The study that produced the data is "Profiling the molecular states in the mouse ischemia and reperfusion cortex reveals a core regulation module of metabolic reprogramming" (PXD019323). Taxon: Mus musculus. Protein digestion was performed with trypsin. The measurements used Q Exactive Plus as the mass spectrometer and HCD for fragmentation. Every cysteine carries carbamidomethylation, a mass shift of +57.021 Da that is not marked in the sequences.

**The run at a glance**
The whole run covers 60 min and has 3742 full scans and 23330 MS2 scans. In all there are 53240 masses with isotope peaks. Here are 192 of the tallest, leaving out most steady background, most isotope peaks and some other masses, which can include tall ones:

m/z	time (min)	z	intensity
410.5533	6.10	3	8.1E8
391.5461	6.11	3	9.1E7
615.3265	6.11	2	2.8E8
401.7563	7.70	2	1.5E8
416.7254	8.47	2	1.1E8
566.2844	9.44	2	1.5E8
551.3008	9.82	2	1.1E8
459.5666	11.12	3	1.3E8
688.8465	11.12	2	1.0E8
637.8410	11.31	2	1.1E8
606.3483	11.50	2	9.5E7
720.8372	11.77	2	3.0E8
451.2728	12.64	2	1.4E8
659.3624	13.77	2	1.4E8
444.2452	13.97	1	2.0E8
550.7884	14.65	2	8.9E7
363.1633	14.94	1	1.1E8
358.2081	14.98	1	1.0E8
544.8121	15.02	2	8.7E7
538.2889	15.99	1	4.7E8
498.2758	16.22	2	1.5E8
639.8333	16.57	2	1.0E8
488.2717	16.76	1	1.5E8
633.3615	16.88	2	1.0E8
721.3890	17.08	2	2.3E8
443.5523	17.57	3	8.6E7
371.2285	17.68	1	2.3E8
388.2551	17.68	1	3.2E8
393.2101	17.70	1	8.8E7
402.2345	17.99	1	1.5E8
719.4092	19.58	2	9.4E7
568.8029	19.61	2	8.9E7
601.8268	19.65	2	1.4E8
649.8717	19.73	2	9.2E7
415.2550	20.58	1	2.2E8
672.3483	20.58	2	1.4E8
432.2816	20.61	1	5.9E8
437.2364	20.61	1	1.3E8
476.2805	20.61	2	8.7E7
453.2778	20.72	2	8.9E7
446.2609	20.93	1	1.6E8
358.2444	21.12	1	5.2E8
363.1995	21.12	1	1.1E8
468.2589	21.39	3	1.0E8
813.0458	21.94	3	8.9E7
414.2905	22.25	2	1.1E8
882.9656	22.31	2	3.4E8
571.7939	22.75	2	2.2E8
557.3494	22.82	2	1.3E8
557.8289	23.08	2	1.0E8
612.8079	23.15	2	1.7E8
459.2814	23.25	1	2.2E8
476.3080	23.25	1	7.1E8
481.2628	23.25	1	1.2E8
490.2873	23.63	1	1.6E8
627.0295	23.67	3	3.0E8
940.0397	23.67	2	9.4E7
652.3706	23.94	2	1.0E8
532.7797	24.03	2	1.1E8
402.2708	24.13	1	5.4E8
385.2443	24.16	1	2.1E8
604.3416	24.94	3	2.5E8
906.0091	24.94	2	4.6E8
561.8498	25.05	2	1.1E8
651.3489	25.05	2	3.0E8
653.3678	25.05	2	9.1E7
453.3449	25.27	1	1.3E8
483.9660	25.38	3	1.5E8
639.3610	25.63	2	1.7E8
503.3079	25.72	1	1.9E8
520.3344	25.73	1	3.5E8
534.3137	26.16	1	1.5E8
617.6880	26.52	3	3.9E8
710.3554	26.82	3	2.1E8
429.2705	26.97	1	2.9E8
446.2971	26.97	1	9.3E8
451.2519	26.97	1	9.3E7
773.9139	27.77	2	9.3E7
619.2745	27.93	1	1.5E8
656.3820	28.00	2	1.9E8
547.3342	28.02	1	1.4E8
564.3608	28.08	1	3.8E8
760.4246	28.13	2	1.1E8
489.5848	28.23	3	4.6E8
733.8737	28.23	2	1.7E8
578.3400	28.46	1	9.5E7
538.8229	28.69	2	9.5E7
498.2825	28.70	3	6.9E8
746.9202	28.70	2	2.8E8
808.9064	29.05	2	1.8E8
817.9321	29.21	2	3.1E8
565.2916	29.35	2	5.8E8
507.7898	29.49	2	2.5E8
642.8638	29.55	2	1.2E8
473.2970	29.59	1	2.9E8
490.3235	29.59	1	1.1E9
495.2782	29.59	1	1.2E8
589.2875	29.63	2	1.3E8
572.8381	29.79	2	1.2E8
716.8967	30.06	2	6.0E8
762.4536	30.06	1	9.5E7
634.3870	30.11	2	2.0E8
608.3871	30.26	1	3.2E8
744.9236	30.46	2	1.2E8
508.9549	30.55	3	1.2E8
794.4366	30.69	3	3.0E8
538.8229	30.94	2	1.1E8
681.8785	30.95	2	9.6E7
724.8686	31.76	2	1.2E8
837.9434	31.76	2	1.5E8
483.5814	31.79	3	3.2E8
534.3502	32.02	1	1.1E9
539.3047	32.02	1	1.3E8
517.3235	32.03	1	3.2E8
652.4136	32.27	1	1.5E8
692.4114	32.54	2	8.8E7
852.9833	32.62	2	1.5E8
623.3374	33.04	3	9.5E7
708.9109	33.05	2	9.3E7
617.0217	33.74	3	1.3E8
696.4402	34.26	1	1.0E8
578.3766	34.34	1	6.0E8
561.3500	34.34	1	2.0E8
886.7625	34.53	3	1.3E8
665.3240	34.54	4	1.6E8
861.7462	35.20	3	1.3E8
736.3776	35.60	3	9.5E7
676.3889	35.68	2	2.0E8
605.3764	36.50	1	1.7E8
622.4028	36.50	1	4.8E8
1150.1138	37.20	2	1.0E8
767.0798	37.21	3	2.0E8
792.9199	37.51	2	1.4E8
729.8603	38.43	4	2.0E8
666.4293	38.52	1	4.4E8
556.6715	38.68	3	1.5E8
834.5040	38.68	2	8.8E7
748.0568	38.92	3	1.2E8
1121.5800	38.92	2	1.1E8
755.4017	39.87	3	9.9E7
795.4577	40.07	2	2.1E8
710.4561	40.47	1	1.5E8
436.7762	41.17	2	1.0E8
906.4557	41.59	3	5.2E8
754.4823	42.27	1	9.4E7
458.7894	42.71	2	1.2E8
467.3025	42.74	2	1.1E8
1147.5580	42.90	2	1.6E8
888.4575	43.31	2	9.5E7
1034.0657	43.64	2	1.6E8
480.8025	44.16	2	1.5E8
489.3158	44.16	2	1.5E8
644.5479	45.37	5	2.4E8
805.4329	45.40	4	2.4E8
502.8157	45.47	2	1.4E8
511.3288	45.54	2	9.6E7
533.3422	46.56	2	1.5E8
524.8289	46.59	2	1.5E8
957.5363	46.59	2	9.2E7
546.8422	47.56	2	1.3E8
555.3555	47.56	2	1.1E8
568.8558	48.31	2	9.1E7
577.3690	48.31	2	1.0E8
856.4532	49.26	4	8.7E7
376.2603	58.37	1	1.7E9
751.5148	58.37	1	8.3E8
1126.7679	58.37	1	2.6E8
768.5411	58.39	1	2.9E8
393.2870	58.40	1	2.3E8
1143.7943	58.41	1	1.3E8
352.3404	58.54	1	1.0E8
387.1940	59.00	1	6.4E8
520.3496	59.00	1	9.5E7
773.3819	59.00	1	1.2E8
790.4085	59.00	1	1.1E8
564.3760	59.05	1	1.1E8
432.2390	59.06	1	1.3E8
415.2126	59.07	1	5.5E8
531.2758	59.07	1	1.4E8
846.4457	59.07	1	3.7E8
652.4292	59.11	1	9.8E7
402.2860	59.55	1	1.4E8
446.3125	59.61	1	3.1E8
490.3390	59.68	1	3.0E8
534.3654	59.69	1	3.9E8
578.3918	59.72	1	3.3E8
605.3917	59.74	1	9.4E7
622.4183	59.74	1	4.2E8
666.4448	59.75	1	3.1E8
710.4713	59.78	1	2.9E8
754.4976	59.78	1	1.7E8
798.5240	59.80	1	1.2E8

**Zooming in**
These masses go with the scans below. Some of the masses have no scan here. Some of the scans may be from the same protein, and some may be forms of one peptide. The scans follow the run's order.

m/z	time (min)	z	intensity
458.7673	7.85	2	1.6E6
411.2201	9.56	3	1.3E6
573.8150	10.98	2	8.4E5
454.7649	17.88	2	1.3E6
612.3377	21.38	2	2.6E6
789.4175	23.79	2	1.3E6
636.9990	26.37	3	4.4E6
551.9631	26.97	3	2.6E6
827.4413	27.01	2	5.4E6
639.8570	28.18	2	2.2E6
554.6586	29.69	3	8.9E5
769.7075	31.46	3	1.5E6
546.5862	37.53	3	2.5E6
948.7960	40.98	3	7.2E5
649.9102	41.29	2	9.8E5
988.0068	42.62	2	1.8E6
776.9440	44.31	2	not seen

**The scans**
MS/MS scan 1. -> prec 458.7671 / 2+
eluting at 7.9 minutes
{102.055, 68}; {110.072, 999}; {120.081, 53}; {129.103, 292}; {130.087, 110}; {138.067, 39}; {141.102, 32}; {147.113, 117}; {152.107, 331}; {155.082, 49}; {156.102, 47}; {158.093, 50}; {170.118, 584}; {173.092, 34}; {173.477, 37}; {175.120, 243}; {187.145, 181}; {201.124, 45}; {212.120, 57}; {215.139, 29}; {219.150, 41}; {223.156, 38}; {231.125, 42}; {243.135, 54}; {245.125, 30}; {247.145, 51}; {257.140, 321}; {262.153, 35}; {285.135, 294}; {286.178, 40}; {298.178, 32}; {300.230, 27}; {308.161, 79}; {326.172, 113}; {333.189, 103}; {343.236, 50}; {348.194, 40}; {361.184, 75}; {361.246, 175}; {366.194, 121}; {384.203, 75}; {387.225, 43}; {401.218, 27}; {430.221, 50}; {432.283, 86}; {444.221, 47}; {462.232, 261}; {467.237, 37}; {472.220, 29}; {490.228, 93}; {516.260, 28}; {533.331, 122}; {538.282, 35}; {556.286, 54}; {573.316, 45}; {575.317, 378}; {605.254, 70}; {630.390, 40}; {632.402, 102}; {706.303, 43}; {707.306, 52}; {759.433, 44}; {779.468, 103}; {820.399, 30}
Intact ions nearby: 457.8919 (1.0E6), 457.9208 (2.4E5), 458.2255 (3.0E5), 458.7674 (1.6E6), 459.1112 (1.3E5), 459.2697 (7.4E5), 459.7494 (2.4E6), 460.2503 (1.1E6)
Fragment annotation:
110.072 imm. H
120.081 imm. F
129.103 y1-H2O
130.087 y1-NH3
147.113 y1
257.140 a2
285.135 b2
343.236 y2-H2O
348.194 FVT internal
361.246 y2
366.194 b3-H2O
384.203 b3
387.225 TAK[+86.0368] internal
432.283 y3
467.237 b4-H2O
533.331 y4
538.282 b5-H2O
556.286 b5
632.402 y5
779.468 y6
Leading candidate: HFVTAK[+86.0368]K
Confidence in the match: fairly high, 90%
Source protein: Mitofusin-2 (Mfn2, Q80U63)

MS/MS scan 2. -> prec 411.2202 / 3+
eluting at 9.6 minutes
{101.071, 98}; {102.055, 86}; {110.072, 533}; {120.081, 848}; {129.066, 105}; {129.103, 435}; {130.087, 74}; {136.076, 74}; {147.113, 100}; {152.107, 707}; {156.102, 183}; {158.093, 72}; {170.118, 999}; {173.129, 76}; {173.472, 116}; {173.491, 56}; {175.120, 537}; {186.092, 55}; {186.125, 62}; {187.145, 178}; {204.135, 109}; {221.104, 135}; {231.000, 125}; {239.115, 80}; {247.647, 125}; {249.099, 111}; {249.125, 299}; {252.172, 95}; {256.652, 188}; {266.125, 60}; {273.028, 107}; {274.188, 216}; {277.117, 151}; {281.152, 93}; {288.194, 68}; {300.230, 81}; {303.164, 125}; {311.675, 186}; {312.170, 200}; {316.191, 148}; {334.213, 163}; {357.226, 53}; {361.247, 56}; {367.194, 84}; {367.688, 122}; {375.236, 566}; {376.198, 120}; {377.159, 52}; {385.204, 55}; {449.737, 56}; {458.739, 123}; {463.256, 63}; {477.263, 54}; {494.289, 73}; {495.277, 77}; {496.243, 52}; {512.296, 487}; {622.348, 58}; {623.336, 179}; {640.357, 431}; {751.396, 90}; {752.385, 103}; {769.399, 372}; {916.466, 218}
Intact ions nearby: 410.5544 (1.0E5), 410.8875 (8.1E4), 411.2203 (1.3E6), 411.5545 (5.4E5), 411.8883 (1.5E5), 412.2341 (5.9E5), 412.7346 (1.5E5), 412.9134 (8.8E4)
Fragment annotation:
101.071 imm. Q
102.055 imm. E
110.072 imm. H
120.081 imm. F
158.093 y1-NH3
175.120 y1
221.104 HT-H2O internal
239.115 HT internal
247.647 y4-H2O++
249.125 FE-CO internal
256.652 y4++
266.125 QH internal
274.188 y2
277.117 FE internal
288.194 a2
311.675 y5-H2O++
312.170 y5-NH3++
316.191 b2
357.226 y3-H2O
375.236 y3
376.198 y6-H2O++
385.204 y6++
449.737 y7-H2O++
458.739 y7++
463.256 b3
494.289 y4-H2O
512.296 y4
622.348 y5-H2O
623.336 y5-NH3
640.357 y5
751.396 y6-H2O
769.399 y6
916.466 y7
Leading candidate: TK[+86.0368]FEQHTVR
Confidence in the match: fairly high, 90%
Source protein: Mitofusin-2 (Mfn2, Q80U63)

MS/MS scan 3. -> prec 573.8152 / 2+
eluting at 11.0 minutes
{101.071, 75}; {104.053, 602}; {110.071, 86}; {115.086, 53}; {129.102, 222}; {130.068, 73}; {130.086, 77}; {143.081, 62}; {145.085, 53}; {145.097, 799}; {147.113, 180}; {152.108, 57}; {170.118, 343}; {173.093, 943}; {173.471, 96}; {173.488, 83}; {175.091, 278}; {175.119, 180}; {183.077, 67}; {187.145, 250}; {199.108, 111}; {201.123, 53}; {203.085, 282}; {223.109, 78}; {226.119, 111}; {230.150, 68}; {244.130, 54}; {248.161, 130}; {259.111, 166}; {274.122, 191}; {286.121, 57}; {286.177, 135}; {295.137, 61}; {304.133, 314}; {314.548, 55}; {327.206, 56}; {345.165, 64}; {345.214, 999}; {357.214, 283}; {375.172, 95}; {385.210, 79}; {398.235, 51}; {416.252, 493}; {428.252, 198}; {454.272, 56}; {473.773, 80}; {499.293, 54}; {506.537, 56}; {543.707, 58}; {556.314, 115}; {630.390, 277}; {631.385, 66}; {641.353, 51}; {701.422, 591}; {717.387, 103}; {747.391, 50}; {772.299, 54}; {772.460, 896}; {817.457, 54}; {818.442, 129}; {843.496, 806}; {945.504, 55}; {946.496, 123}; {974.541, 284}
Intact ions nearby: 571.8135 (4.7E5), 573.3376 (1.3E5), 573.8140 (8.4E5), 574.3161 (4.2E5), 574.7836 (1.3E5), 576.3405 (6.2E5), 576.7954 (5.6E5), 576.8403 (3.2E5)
Fragment annotation:
104.053 imm. M
115.086 AA-CO internal
129.102 y1-H2O
130.086 y1-NH3
143.081 AA internal
145.097 a2
147.113 y1
173.093 b2
175.091 AM-CO internal
199.108 PT internal
203.085 AM internal
230.150 y2-H2O
248.161 y2
274.122 AMA internal
286.121 b3-H2O
286.177 AK[+86.0368] internal
304.133 b3
327.206 y3-H2O
345.214 y3
357.214 AAK[+86.0368] internal
375.172 b4
416.252 y4
428.252 AAAK[+86.0368] internal
630.390 y5
701.422 y6
772.460 y7
843.496 y8
974.541 y9
Leading candidate: TAMAAAK[+86.0368]APTK
Confidence in the match: fairly high, 90%
Source protein: Large ribosomal subunit protein eL24 (Rpl24, Q8BP67)

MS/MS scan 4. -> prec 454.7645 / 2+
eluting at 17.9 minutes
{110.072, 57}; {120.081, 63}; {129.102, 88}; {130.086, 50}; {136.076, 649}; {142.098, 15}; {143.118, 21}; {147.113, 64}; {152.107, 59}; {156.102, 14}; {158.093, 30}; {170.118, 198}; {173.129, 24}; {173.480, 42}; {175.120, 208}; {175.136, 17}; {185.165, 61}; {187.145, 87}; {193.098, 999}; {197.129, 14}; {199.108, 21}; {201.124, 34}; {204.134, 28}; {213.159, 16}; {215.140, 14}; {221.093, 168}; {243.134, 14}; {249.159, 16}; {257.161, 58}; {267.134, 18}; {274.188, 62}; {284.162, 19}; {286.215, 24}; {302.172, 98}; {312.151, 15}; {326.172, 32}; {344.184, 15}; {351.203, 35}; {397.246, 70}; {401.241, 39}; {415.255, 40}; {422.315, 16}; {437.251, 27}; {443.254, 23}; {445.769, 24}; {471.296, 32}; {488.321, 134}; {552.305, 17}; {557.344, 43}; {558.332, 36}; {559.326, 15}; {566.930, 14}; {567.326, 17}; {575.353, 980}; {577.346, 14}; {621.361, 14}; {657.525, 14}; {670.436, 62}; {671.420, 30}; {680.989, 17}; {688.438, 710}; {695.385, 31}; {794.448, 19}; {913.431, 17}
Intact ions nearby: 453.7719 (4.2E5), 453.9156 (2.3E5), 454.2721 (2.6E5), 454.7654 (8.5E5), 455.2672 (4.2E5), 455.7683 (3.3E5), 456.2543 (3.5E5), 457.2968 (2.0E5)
Fragment annotation:
136.076 imm. Y
158.093 y1-NH3
173.129 LS-CO internal
175.120 y1
193.098 a2
201.124 LS internal
221.093 b2
257.161 y2-NH3
274.188 y2
284.162 SK[+86.0368]-H2O internal
302.172 SK[+86.0368] internal
397.246 LSK[+86.0368]-H2O internal
401.241 SK[+86.0368]V internal
415.255 LSK[+86.0368] internal
471.296 y3-NH3
488.321 y3
557.344 y4-H2O
558.332 y4-NH3
575.353 y4
688.438 y5
Leading candidate: GYLSK[+86.0368]VR
Confidence in the match: fairly high, 90%
Source protein: Mitofusin-2 (Mfn2, Q80U63)

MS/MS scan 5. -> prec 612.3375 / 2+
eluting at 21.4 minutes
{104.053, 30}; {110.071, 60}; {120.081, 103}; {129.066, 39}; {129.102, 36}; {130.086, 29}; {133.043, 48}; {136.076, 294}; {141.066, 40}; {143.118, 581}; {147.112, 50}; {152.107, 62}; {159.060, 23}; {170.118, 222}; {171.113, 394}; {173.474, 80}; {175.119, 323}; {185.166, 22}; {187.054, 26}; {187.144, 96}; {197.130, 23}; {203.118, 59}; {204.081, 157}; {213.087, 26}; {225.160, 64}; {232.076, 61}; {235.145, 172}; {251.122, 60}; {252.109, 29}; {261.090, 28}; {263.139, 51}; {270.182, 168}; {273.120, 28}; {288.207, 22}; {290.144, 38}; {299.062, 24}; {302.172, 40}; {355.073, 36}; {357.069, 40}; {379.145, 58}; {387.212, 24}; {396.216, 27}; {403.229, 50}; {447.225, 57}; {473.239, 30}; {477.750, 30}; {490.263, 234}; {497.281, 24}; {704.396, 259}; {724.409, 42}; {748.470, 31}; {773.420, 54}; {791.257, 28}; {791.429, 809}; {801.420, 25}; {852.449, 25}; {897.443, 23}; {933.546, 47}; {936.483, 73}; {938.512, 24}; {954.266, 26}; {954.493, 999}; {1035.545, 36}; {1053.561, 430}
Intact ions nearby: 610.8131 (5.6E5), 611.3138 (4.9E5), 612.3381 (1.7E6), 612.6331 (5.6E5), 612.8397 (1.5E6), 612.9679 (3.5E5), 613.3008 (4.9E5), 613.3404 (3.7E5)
Fragment annotation:
136.076 imm. Y
143.118 a2
171.113 b2
175.119 y1
235.145 VY-CO internal
263.139 VY internal
270.182 b3
273.120 y2-NH3
290.144 y2
302.172 SK[+86.0368] internal
387.212 y6-H2O++
396.216 y6++
403.229 y3
473.239 y4-NH3
477.750 y7++
490.263 y4
704.396 y5
773.420 y6-H2O
791.429 y6
936.483 y7-H2O
954.493 y7
1035.545 y8-H2O
1053.561 y8
Leading candidate: GIVYSK[+86.0368]SLDR
Confidence in the match: fairly high, 90%
Source protein: Sortilin (Sort1, Q6PHU5)

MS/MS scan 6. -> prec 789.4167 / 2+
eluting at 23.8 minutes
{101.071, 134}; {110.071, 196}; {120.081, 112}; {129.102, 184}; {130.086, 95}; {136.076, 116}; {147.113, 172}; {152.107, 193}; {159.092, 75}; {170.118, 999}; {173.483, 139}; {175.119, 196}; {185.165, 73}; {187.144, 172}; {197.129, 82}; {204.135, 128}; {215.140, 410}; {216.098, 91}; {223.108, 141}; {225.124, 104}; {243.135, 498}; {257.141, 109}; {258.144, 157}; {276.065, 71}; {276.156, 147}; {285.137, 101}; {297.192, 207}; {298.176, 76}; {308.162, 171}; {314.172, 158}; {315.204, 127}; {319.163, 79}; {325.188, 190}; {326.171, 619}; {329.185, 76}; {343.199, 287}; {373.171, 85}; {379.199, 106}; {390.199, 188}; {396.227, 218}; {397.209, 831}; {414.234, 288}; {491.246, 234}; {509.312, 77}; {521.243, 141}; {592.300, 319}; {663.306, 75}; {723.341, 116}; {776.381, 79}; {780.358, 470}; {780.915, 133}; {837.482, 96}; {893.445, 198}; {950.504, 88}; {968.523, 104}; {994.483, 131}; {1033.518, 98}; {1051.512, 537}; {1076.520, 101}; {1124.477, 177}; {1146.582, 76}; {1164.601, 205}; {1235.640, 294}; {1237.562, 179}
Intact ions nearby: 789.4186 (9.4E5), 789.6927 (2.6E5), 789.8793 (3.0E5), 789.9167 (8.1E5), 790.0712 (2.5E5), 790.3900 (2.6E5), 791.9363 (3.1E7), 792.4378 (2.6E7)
Fragment annotation:
101.071 a1
129.102 y1-H2O
130.086 y1-NH3
147.113 y1
187.144 TL-CO internal
197.129 TL-H2O internal
215.140 TL internal
216.098 TN internal
258.144 y2-H2O
276.156 y2
315.204 a2
325.188 b2-H2O
326.171 b2-NH3
329.185 GTLG internal
343.199 b2
373.171 y3-NH3
390.199 y3
396.227 b3-H2O
397.209 b3-NH3
414.234 b3
491.246 y4
509.312 b4-H2O
592.300 y5
723.341 y6
780.358 y7
780.915 p-NH3++
837.482 b8-H2O
893.445 y8
968.523 b9-H2O
994.483 y9
1033.518 y10-H2O
1051.512 y10
1146.582 y11-H2O
1164.601 y11
1235.640 y12
Leading candidate: QK[+86.0368]ALGTLGMTTNEK
Confidence in the match: fairly high, 90%
Source protein: E3 ubiquitin-protein ligase UBR4 (Ubr4, A2AN08)

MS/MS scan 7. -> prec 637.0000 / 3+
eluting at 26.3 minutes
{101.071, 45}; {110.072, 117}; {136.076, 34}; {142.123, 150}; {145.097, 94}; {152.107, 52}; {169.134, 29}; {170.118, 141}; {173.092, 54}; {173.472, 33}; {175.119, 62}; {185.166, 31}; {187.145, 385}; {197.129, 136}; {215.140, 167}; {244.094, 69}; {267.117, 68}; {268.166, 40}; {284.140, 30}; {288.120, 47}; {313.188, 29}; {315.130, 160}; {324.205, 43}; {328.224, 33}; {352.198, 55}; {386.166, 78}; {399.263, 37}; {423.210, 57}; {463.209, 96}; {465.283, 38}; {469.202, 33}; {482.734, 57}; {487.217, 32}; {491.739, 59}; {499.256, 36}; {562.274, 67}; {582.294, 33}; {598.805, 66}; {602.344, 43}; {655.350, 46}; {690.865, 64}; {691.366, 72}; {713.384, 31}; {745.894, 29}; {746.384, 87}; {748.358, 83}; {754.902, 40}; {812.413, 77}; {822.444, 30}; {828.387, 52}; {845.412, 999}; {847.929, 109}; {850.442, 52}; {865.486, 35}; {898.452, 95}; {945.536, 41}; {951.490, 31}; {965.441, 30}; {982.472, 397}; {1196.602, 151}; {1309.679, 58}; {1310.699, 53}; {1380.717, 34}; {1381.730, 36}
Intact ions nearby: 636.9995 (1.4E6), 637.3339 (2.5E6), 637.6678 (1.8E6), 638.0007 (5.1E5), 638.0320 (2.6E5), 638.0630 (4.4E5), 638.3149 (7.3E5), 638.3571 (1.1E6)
Fragment annotation:
101.071 imm. Q
110.072 imm. H
145.097 TA-CO internal
173.092 TA internal
175.119 y1
187.145 a2
197.129 b2-H2O
215.140 b2
244.094 DQ internal
268.166 b3-H2O
284.140 PW internal
288.120 TAD internal
313.188 QAL internal
315.130 ADQ internal
324.205 K[+86.0368]H-CO internal
328.224 LK[+86.0368] internal
352.198 K[+86.0368]H internal
386.166 ADQA internal
399.263 ALK[+86.0368] internal
423.210 y6++
463.209 y3
465.283 LK[+86.0368]H internal
491.739 y7++
562.274 y4
582.294 b6-H2O
598.805 y8++
655.350 y9++
690.865 y10++
691.366 y10++ isotope
713.384 b7
746.384 y11-NH3++
748.358 y5
754.902 y11++
812.413 y12++
828.387 y6-NH3
845.412 y6
847.929 y13++
898.452 y14++
965.441 y7-NH3
982.472 y7
1196.602 y8
1309.679 y9
1380.717 y10
1381.730 y10 isotope
Leading candidate: ITADQALK[+86.0368]HPWVCQR
Confidence in the match: fairly high, 90%
Source protein: Calcium/calmodulin-dependent protein kinase type II subunit gamma (Camk2g, Q923T9)

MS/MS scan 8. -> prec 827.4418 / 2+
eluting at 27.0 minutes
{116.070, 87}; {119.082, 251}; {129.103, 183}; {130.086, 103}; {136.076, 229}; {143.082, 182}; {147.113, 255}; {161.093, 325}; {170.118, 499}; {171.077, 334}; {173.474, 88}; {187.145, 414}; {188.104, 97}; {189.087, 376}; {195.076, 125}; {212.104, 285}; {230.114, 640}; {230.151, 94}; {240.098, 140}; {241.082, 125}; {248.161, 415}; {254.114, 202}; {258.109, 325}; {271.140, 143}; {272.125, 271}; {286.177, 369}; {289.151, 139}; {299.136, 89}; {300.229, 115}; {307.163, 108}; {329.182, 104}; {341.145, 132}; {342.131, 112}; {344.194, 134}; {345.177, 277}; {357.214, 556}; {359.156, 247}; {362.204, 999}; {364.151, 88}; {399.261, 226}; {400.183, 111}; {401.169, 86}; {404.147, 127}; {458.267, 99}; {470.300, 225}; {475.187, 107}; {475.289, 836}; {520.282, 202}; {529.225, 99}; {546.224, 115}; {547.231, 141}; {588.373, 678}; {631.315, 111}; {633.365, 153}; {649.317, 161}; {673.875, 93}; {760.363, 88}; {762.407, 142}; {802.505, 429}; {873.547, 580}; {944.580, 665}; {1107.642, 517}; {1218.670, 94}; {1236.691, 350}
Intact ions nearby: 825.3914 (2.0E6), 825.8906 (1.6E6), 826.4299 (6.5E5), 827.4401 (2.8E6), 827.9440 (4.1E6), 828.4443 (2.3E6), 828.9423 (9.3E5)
Fragment annotation:
129.103 y1-H2O
130.086 y1-NH3
136.076 imm. Y
143.082 AA internal
147.113 y1
161.093 a2
171.077 b2-H2O
189.087 b2
212.104 TQ-H2O internal
230.114 TQ internal
230.151 y2-H2O
240.098 QE-H2O internal
248.161 y2
258.109 QE internal
272.125 b3-H2O
286.177 AK[+86.0368] internal
329.182 INT internal
341.145 TQE-H2O internal
344.194 y3-H2O
345.177 y3-NH3
357.214 AAK[+86.0368] internal
359.156 TQE internal
362.204 y3
364.151 EYA internal
399.261 AK[+86.0368]I internal
400.183 b4-H2O
401.169 b4-NH3
458.267 y4-NH3
470.300 AAK[+86.0368]I internal
475.289 y4
520.282 YAAK[+86.0368] internal
529.225 b5-H2O
588.373 y5
673.875 y11-H2O++
802.505 y6
873.547 y7
944.580 y8
1107.642 y9
1218.670 y10-H2O
1236.691 y10
Leading candidate: TSTQEYAAK[+86.0368]IINTK
Confidence in the match: fairly high, 90%
Source protein: Calcium/calmodulin-dependent protein kinase type II subunit gamma (Camk2g, Q923T9)

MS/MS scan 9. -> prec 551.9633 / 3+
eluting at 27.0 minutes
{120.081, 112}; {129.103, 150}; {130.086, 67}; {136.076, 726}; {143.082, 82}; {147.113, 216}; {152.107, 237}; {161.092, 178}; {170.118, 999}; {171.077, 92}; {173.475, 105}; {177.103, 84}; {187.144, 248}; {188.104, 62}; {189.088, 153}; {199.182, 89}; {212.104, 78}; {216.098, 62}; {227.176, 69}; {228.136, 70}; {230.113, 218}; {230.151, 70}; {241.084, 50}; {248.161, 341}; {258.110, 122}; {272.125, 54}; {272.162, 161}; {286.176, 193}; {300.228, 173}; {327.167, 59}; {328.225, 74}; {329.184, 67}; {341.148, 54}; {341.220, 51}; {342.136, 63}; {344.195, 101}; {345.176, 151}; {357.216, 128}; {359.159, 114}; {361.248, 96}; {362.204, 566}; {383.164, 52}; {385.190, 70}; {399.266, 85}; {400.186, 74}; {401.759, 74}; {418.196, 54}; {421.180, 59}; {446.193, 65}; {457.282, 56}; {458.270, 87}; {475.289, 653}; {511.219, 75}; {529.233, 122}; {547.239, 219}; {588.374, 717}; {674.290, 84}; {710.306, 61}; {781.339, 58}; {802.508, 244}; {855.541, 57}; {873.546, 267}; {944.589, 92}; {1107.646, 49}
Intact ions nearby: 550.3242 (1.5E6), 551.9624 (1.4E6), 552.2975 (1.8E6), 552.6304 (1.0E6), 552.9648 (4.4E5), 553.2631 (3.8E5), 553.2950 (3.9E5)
The same neutral mass as scan 8, in a different charge state and at about the same time. Recurring here: scan 8's y2, y3, y4, y5, y6, y7, y8 and y9.
Fragment annotation:
129.103 y1-H2O
130.086 y1-NH3
136.076 imm. Y
143.082 AA internal
147.113 y1
161.092 a2
171.077 b2-H2O
188.104 NT-CO internal
189.088 b2
199.182 II-CO internal
212.104 TQ-H2O internal
216.098 NT internal
227.176 II internal
228.136 IN internal
230.113 TQ internal
230.151 y2-H2O
248.161 y2
258.110 QE internal
272.125 b3-H2O
286.176 y5-NH3++
300.228 K[+86.0368]I-CO internal
328.225 K[+86.0368]I internal
329.184 INT internal
341.148 TQE-H2O internal
341.220 IIN internal
344.195 y3-H2O
345.176 y3-NH3
357.216 AAK[+86.0368] internal
359.159 TQE internal
362.204 y3
399.266 AK[+86.0368]I internal
400.186 b4-H2O
401.759 y6++
418.196 b4
446.193 STQE internal
457.282 y4-H2O
475.289 y4
529.233 b5-H2O
547.239 b5
588.374 y5
710.306 b6
781.339 b7
802.508 y6
855.541 y7-H2O
873.546 y7
944.589 y8
1107.646 y9
Leading candidate: TSTQEYAAK[+86.0368]IINTK
Confidence in the match: fairly high, 90%
Source protein: Calcium/calmodulin-dependent protein kinase type II subunit gamma (Camk2g, Q923T9)

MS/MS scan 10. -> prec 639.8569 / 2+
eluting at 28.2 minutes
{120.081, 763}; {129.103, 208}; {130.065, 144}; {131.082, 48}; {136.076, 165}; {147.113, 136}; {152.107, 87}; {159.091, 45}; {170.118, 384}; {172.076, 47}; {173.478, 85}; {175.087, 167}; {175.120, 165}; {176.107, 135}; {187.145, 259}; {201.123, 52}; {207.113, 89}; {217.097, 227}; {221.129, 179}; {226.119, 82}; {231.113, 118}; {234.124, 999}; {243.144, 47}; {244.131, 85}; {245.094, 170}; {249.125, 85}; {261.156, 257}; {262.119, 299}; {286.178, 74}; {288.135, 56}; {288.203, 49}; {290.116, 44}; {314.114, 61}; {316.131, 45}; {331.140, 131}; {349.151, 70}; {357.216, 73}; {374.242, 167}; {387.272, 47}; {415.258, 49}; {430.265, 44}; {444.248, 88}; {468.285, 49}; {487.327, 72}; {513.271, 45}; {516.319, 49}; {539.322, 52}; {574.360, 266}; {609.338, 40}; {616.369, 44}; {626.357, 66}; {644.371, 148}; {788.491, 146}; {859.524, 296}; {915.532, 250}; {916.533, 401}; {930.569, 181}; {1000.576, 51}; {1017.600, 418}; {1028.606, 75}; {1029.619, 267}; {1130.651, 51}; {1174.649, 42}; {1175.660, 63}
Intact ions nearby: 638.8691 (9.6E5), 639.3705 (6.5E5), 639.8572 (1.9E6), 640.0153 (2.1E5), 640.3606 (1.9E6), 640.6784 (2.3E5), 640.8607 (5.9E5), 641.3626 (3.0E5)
Fragment annotation:
120.081 imm. F
129.103 y1-H2O
147.113 y1
201.123 SL internal
234.124 a2
243.144 y2-H2O
244.131 y2-NH3
245.094 b2-NH3
261.156 y2
262.119 b2
286.178 AK[+86.0368] internal
331.140 b3-H2O
349.151 b3
357.216 y3-NH3
374.242 y3
415.258 K[+86.0368]SL internal
430.265 y7++
444.248 SAAK[+86.0368] internal
487.327 y4
574.360 y5
788.491 y6
859.524 y7
930.569 y8
1000.576 y9-NH3
1017.600 y9
Leading candidate: NFSAAK[+86.0368]SLLNK
Confidence in the match: fairly high, 90%
Source protein: Calcium/calmodulin-dependent protein kinase type II subunit gamma (Camk2g, Q923T9)

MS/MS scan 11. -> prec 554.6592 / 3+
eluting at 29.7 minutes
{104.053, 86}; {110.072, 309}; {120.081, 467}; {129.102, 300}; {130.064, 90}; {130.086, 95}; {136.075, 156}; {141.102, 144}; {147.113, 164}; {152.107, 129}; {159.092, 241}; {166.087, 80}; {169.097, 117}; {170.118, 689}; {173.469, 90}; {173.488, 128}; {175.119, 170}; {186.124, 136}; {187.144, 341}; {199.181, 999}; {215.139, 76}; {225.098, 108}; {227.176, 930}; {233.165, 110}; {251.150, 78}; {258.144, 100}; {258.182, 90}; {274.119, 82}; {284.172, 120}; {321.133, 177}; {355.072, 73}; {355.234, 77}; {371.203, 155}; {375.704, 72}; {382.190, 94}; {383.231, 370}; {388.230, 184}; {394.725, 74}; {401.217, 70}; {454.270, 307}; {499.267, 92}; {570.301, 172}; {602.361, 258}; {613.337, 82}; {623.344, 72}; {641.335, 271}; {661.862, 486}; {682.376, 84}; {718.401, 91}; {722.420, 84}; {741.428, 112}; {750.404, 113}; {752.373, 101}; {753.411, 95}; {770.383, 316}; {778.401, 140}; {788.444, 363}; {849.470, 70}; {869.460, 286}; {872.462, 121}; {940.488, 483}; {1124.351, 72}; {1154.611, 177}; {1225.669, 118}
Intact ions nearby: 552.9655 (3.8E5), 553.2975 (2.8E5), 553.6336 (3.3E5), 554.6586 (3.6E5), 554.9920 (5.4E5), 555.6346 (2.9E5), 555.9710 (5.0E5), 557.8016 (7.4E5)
Fragment annotation:
110.072 imm. H
129.102 y1-H2O
130.086 y1-NH3
141.102 PA-CO internal
147.113 y1
169.097 PA internal
199.181 a2
225.098 SH internal
227.176 b2
284.172 y2
371.203 y3
383.231 PAK[+86.0368] internal
454.270 PAK[+86.0368]A internal
499.267 y4
570.301 y5
613.337 y11++
641.335 y6
661.862 y12++
682.376 PAK[+86.0368]AVE internal
718.401 y13++
752.373 y7-H2O
770.383 y7
869.460 y8
940.488 y9
1154.611 y10
1225.669 y11
Leading candidate: ILIPAK[+86.0368]AVEAAQSHK
Confidence in the match: fairly high, 90%
Source protein: Alanine aminotransferase 2 (Gpt2, Q8BGT5)

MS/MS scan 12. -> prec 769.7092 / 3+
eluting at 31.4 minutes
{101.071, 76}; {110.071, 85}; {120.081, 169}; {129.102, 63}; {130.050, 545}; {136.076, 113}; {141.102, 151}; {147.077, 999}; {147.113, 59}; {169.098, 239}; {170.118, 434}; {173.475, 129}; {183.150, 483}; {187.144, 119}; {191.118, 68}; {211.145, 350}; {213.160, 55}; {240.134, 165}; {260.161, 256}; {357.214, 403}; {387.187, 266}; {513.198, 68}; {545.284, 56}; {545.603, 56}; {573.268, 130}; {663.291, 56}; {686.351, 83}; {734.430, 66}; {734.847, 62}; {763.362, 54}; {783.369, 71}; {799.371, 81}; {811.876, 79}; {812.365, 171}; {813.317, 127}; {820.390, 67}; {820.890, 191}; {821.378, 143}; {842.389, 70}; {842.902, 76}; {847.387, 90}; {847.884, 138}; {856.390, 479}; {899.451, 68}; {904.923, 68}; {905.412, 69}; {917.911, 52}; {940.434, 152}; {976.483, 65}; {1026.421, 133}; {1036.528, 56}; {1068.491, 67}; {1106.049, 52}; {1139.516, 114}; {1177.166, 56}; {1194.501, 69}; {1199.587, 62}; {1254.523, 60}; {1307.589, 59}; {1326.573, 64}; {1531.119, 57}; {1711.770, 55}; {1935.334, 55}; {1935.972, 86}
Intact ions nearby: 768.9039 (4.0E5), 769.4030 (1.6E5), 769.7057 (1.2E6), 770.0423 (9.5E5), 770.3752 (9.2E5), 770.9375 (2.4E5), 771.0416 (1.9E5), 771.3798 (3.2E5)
Fragment annotation:
101.071 imm. Q
110.071 imm. H
130.050 y1-NH3
136.076 imm. Y
141.102 AP-CO internal
147.077 y1
169.098 AP internal
183.150 PL-CO internal
211.145 PL internal
240.134 APA internal
260.161 y2
357.214 y3
387.187 b3
573.268 b4
686.351 b5
783.369 b6-NH3
847.387 b14-H2O++
847.884 b14-H2O++ isotope
856.390 b14++
940.434 b16++
1036.528 b8
1199.587 b9
1711.770 b14
Leading candidate: DGK[+86.0368]WLNVHYHCSGAPAAPLQ
Confidence in the match: fairly high, 90%
Source protein: Calcium/calmodulin-dependent protein kinase type II subunit gamma (Camk2g, Q923T9)

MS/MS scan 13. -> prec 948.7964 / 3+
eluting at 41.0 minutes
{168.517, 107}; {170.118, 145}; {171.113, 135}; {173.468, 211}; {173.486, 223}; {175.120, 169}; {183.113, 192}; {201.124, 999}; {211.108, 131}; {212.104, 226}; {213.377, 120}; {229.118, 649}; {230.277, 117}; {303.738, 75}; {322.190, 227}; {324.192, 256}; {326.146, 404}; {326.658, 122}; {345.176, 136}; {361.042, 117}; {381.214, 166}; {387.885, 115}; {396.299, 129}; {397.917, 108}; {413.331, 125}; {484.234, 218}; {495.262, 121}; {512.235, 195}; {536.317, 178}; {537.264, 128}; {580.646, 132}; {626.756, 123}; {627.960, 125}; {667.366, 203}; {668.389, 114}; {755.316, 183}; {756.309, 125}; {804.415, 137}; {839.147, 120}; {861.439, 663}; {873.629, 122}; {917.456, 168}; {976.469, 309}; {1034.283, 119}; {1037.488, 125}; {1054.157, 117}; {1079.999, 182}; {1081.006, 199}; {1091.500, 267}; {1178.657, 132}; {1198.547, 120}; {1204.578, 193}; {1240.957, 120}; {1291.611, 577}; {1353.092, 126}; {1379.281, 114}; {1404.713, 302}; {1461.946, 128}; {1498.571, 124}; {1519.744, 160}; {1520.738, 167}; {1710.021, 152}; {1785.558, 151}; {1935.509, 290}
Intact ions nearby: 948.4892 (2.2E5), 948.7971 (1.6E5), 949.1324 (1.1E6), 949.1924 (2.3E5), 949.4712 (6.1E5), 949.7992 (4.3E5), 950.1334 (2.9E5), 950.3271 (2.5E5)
Fragment annotation:
171.113 LG internal
175.120 y1
201.124 a2
211.108 b2-H2O
212.104 PN internal
229.118 b2
322.190 y2
324.192 b3-H2O
326.146 PNN internal
345.176 LGSS internal
381.214 b4-H2O
536.317 y3
667.366 y4
755.316 PNNWQD internal
804.415 y5
861.439 y6
976.469 y7
1079.999 y17++
1081.006 b20-NH3++
1091.500 y8
1204.578 y9
1291.611 y10
1404.713 y11
1519.744 y12
1520.738 y12 isotope
Leading candidate: EVLGSSLPNNWQDISLDDGHMK[+86.0368]FR
Confidence in the match: fairly high, 90%
Source protein: Large ribosomal subunit protein mL50 (Mrpl50, Q8VDT9)

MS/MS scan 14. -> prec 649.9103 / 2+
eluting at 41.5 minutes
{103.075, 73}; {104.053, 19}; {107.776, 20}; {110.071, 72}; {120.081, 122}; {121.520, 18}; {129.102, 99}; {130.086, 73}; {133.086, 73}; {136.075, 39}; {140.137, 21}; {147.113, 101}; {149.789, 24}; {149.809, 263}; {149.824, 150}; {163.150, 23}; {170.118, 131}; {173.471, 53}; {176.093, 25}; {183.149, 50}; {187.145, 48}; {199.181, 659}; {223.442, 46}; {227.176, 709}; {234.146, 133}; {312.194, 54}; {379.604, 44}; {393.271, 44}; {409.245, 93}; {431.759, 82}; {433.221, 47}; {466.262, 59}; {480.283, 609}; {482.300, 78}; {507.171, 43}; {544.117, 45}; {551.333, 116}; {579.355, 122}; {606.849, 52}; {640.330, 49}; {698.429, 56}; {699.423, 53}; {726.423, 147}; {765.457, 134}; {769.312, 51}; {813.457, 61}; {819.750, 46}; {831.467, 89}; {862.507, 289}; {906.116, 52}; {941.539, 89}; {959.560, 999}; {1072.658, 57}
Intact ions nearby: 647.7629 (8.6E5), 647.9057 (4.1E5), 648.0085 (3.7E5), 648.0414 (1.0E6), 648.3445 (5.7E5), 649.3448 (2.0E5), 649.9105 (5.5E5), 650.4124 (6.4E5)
Fragment annotation:
120.081 imm. F
129.102 y1-H2O
130.086 y1-NH3
147.113 y1
199.181 a2
227.176 b2
234.146 y2
312.194 PK[+86.0368] internal
409.245 PPK[+86.0368] internal
431.759 y7++
480.283 y8++
482.300 PK[+86.0368]GL internal
579.355 PPK[+86.0368]GL internal
726.423 PPK[+86.0368]GLF internal
765.457 y6
862.507 y7
959.560 y8
Leading candidate: ILIPPK[+86.0368]GLFSK
Confidence in the match: fairly high, 90%
Source protein: Splicing factor 3A subunit 1 (Sf3a1, Q8K4Z5)

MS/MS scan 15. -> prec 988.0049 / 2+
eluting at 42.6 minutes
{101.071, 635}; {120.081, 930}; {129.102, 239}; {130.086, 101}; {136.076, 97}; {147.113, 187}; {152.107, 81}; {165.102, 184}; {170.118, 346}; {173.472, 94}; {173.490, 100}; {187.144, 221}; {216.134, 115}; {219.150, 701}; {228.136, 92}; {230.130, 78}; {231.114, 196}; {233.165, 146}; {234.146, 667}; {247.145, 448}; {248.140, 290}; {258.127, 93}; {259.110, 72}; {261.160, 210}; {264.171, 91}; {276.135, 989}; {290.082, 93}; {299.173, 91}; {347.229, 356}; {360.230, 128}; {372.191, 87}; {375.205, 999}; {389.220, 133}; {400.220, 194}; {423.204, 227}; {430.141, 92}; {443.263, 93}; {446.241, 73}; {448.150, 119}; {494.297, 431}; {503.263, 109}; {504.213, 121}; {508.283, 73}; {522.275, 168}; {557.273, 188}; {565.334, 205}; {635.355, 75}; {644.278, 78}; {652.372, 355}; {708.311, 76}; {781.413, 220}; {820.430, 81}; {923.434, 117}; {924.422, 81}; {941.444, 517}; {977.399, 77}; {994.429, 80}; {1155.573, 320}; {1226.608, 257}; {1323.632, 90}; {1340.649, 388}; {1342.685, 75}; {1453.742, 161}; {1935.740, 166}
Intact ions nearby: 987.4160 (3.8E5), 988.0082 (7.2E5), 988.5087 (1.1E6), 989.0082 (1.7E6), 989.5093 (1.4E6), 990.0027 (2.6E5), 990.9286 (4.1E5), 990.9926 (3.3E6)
Fragment annotation:
101.071 imm. Q
120.081 imm. F
129.102 y1-H2O
130.086 y1-NH3
147.113 y1
216.134 y2-H2O
219.150 a2
228.136 LN internal
233.165 FL-CO internal
234.146 y2
247.145 b2
248.140 FQ-CO internal
261.160 FL internal
276.135 FQ internal
290.082 CE internal
299.173 LNA internal
347.229 y3
375.205 b3
389.220 QFL internal
400.220 NAK[+86.0368] internal
423.204 FQF internal
446.241 FLNA internal
448.150 CESA internal
494.297 y4
503.263 QFLN internal
504.213 K[+86.0368]CE internal
522.275 b4
565.334 y5
635.355 b5
652.372 y6
781.413 y7
820.430 b7
923.434 y8-H2O
924.422 y8-NH3
941.444 y8
1155.573 y9
1226.608 y10
1323.632 b10
1340.649 y11
1453.742 y12
Leading candidate: VFQFLNAK[+86.0368]CESAFLSK
Confidence in the match: fairly high, 90%
Source protein: Large ribosomal subunit protein eL24 (Rpl24, Q8BP67)

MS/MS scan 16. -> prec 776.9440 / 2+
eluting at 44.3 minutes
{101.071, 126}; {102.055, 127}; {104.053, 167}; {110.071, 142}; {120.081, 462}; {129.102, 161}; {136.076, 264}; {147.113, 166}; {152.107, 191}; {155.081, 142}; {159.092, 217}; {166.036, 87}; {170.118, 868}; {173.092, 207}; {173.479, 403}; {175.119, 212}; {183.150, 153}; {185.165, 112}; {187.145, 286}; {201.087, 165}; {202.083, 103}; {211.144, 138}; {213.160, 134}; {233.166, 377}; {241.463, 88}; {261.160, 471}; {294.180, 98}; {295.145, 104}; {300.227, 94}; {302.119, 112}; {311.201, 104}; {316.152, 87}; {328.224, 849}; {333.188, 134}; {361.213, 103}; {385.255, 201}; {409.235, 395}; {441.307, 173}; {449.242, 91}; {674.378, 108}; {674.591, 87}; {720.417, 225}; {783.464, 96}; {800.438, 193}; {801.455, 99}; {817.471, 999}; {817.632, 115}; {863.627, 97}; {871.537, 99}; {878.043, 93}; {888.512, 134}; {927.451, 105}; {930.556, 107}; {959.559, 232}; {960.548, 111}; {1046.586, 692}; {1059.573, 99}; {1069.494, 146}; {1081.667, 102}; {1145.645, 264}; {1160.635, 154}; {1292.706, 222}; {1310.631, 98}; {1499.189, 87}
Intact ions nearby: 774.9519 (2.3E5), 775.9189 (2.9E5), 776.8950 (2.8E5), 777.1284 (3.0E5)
Fragment annotation:
102.055 imm. E
120.081 imm. F
175.119 y1
233.166 a2
261.160 b2
333.188 y3
674.378 y6
888.512 y7
959.559 y8
1046.586 y9
1145.645 y10
1292.706 y11
Leading candidate: IFFVSAK[+86.0368]EVLSAR
Confidence in the match: fairly high, 90%
Source protein: Mitofusin-2 (Mfn2, Q80U63)

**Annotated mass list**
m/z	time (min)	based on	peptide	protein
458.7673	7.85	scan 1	HFVTAK[+86.0368]K	Mfn2
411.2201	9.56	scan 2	TK[+86.0368]FEQHTVR	Mfn2
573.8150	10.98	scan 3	TAMAAAK[+86.0368]APTK	Rpl24
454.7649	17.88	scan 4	GYLSK[+86.0368]VR	Mfn2
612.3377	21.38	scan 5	GIVYSK[+86.0368]SLDR	Sort1
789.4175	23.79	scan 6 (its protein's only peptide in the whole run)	QK[+86.0368]ALGTLGMTTNEK	Ubr4 (rests on one peptide)
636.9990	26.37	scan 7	ITADQALK[+86.0368]HPWVCQR	Camk2g
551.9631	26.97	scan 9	TSTQEYAAK[+86.0368]IINTK	Camk2g
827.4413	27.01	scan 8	TSTQEYAAK[+86.0368]IINTK	Camk2g
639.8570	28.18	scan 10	NFSAAK[+86.0368]SLLNK	Camk2g
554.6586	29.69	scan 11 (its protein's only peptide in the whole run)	ILIPAK[+86.0368]AVEAAQSHK	Gpt2 (rests on one peptide)
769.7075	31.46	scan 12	DGK[+86.0368]WLNVHYHCSGAPAAPLQ	Camk2g
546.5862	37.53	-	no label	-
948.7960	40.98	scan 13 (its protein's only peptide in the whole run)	EVLGSSLPNNWQDISLDDGHMK[+86.0368]FR	Mrpl50 (rests on one peptide)
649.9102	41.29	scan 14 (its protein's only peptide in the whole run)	ILIPPK[+86.0368]GLFSK	Sf3a1 (rests on one peptide)
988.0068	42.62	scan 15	VFQFLNAK[+86.0368]CESAFLSK	Rpl24
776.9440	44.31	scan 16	IFFVSAK[+86.0368]EVLSAR	Mfn2

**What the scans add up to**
- Scans 1, 2, 4 and 16: 4 peptides of Mitofusin-2 (Mfn2, Q80U63). These scans cover residues 31-37, 80-86, 301-313 and 356-364 of its 757 residues.
- Scans 3 and 15: 2 peptides of Large ribosomal subunit protein eL24 (Rpl24, Q8BP67). These scans cover residues 28-43 and 125-135 of its 157 residues.
- Scans 7, 8, 9, 10 and 12: 4 peptides of Calcium/calmodulin-dependent protein kinase type II subunit gamma (Camk2g, Q923T9). These scans cover residues 35-48, 261-275, 313-323 and 510-529 of its 529 residues.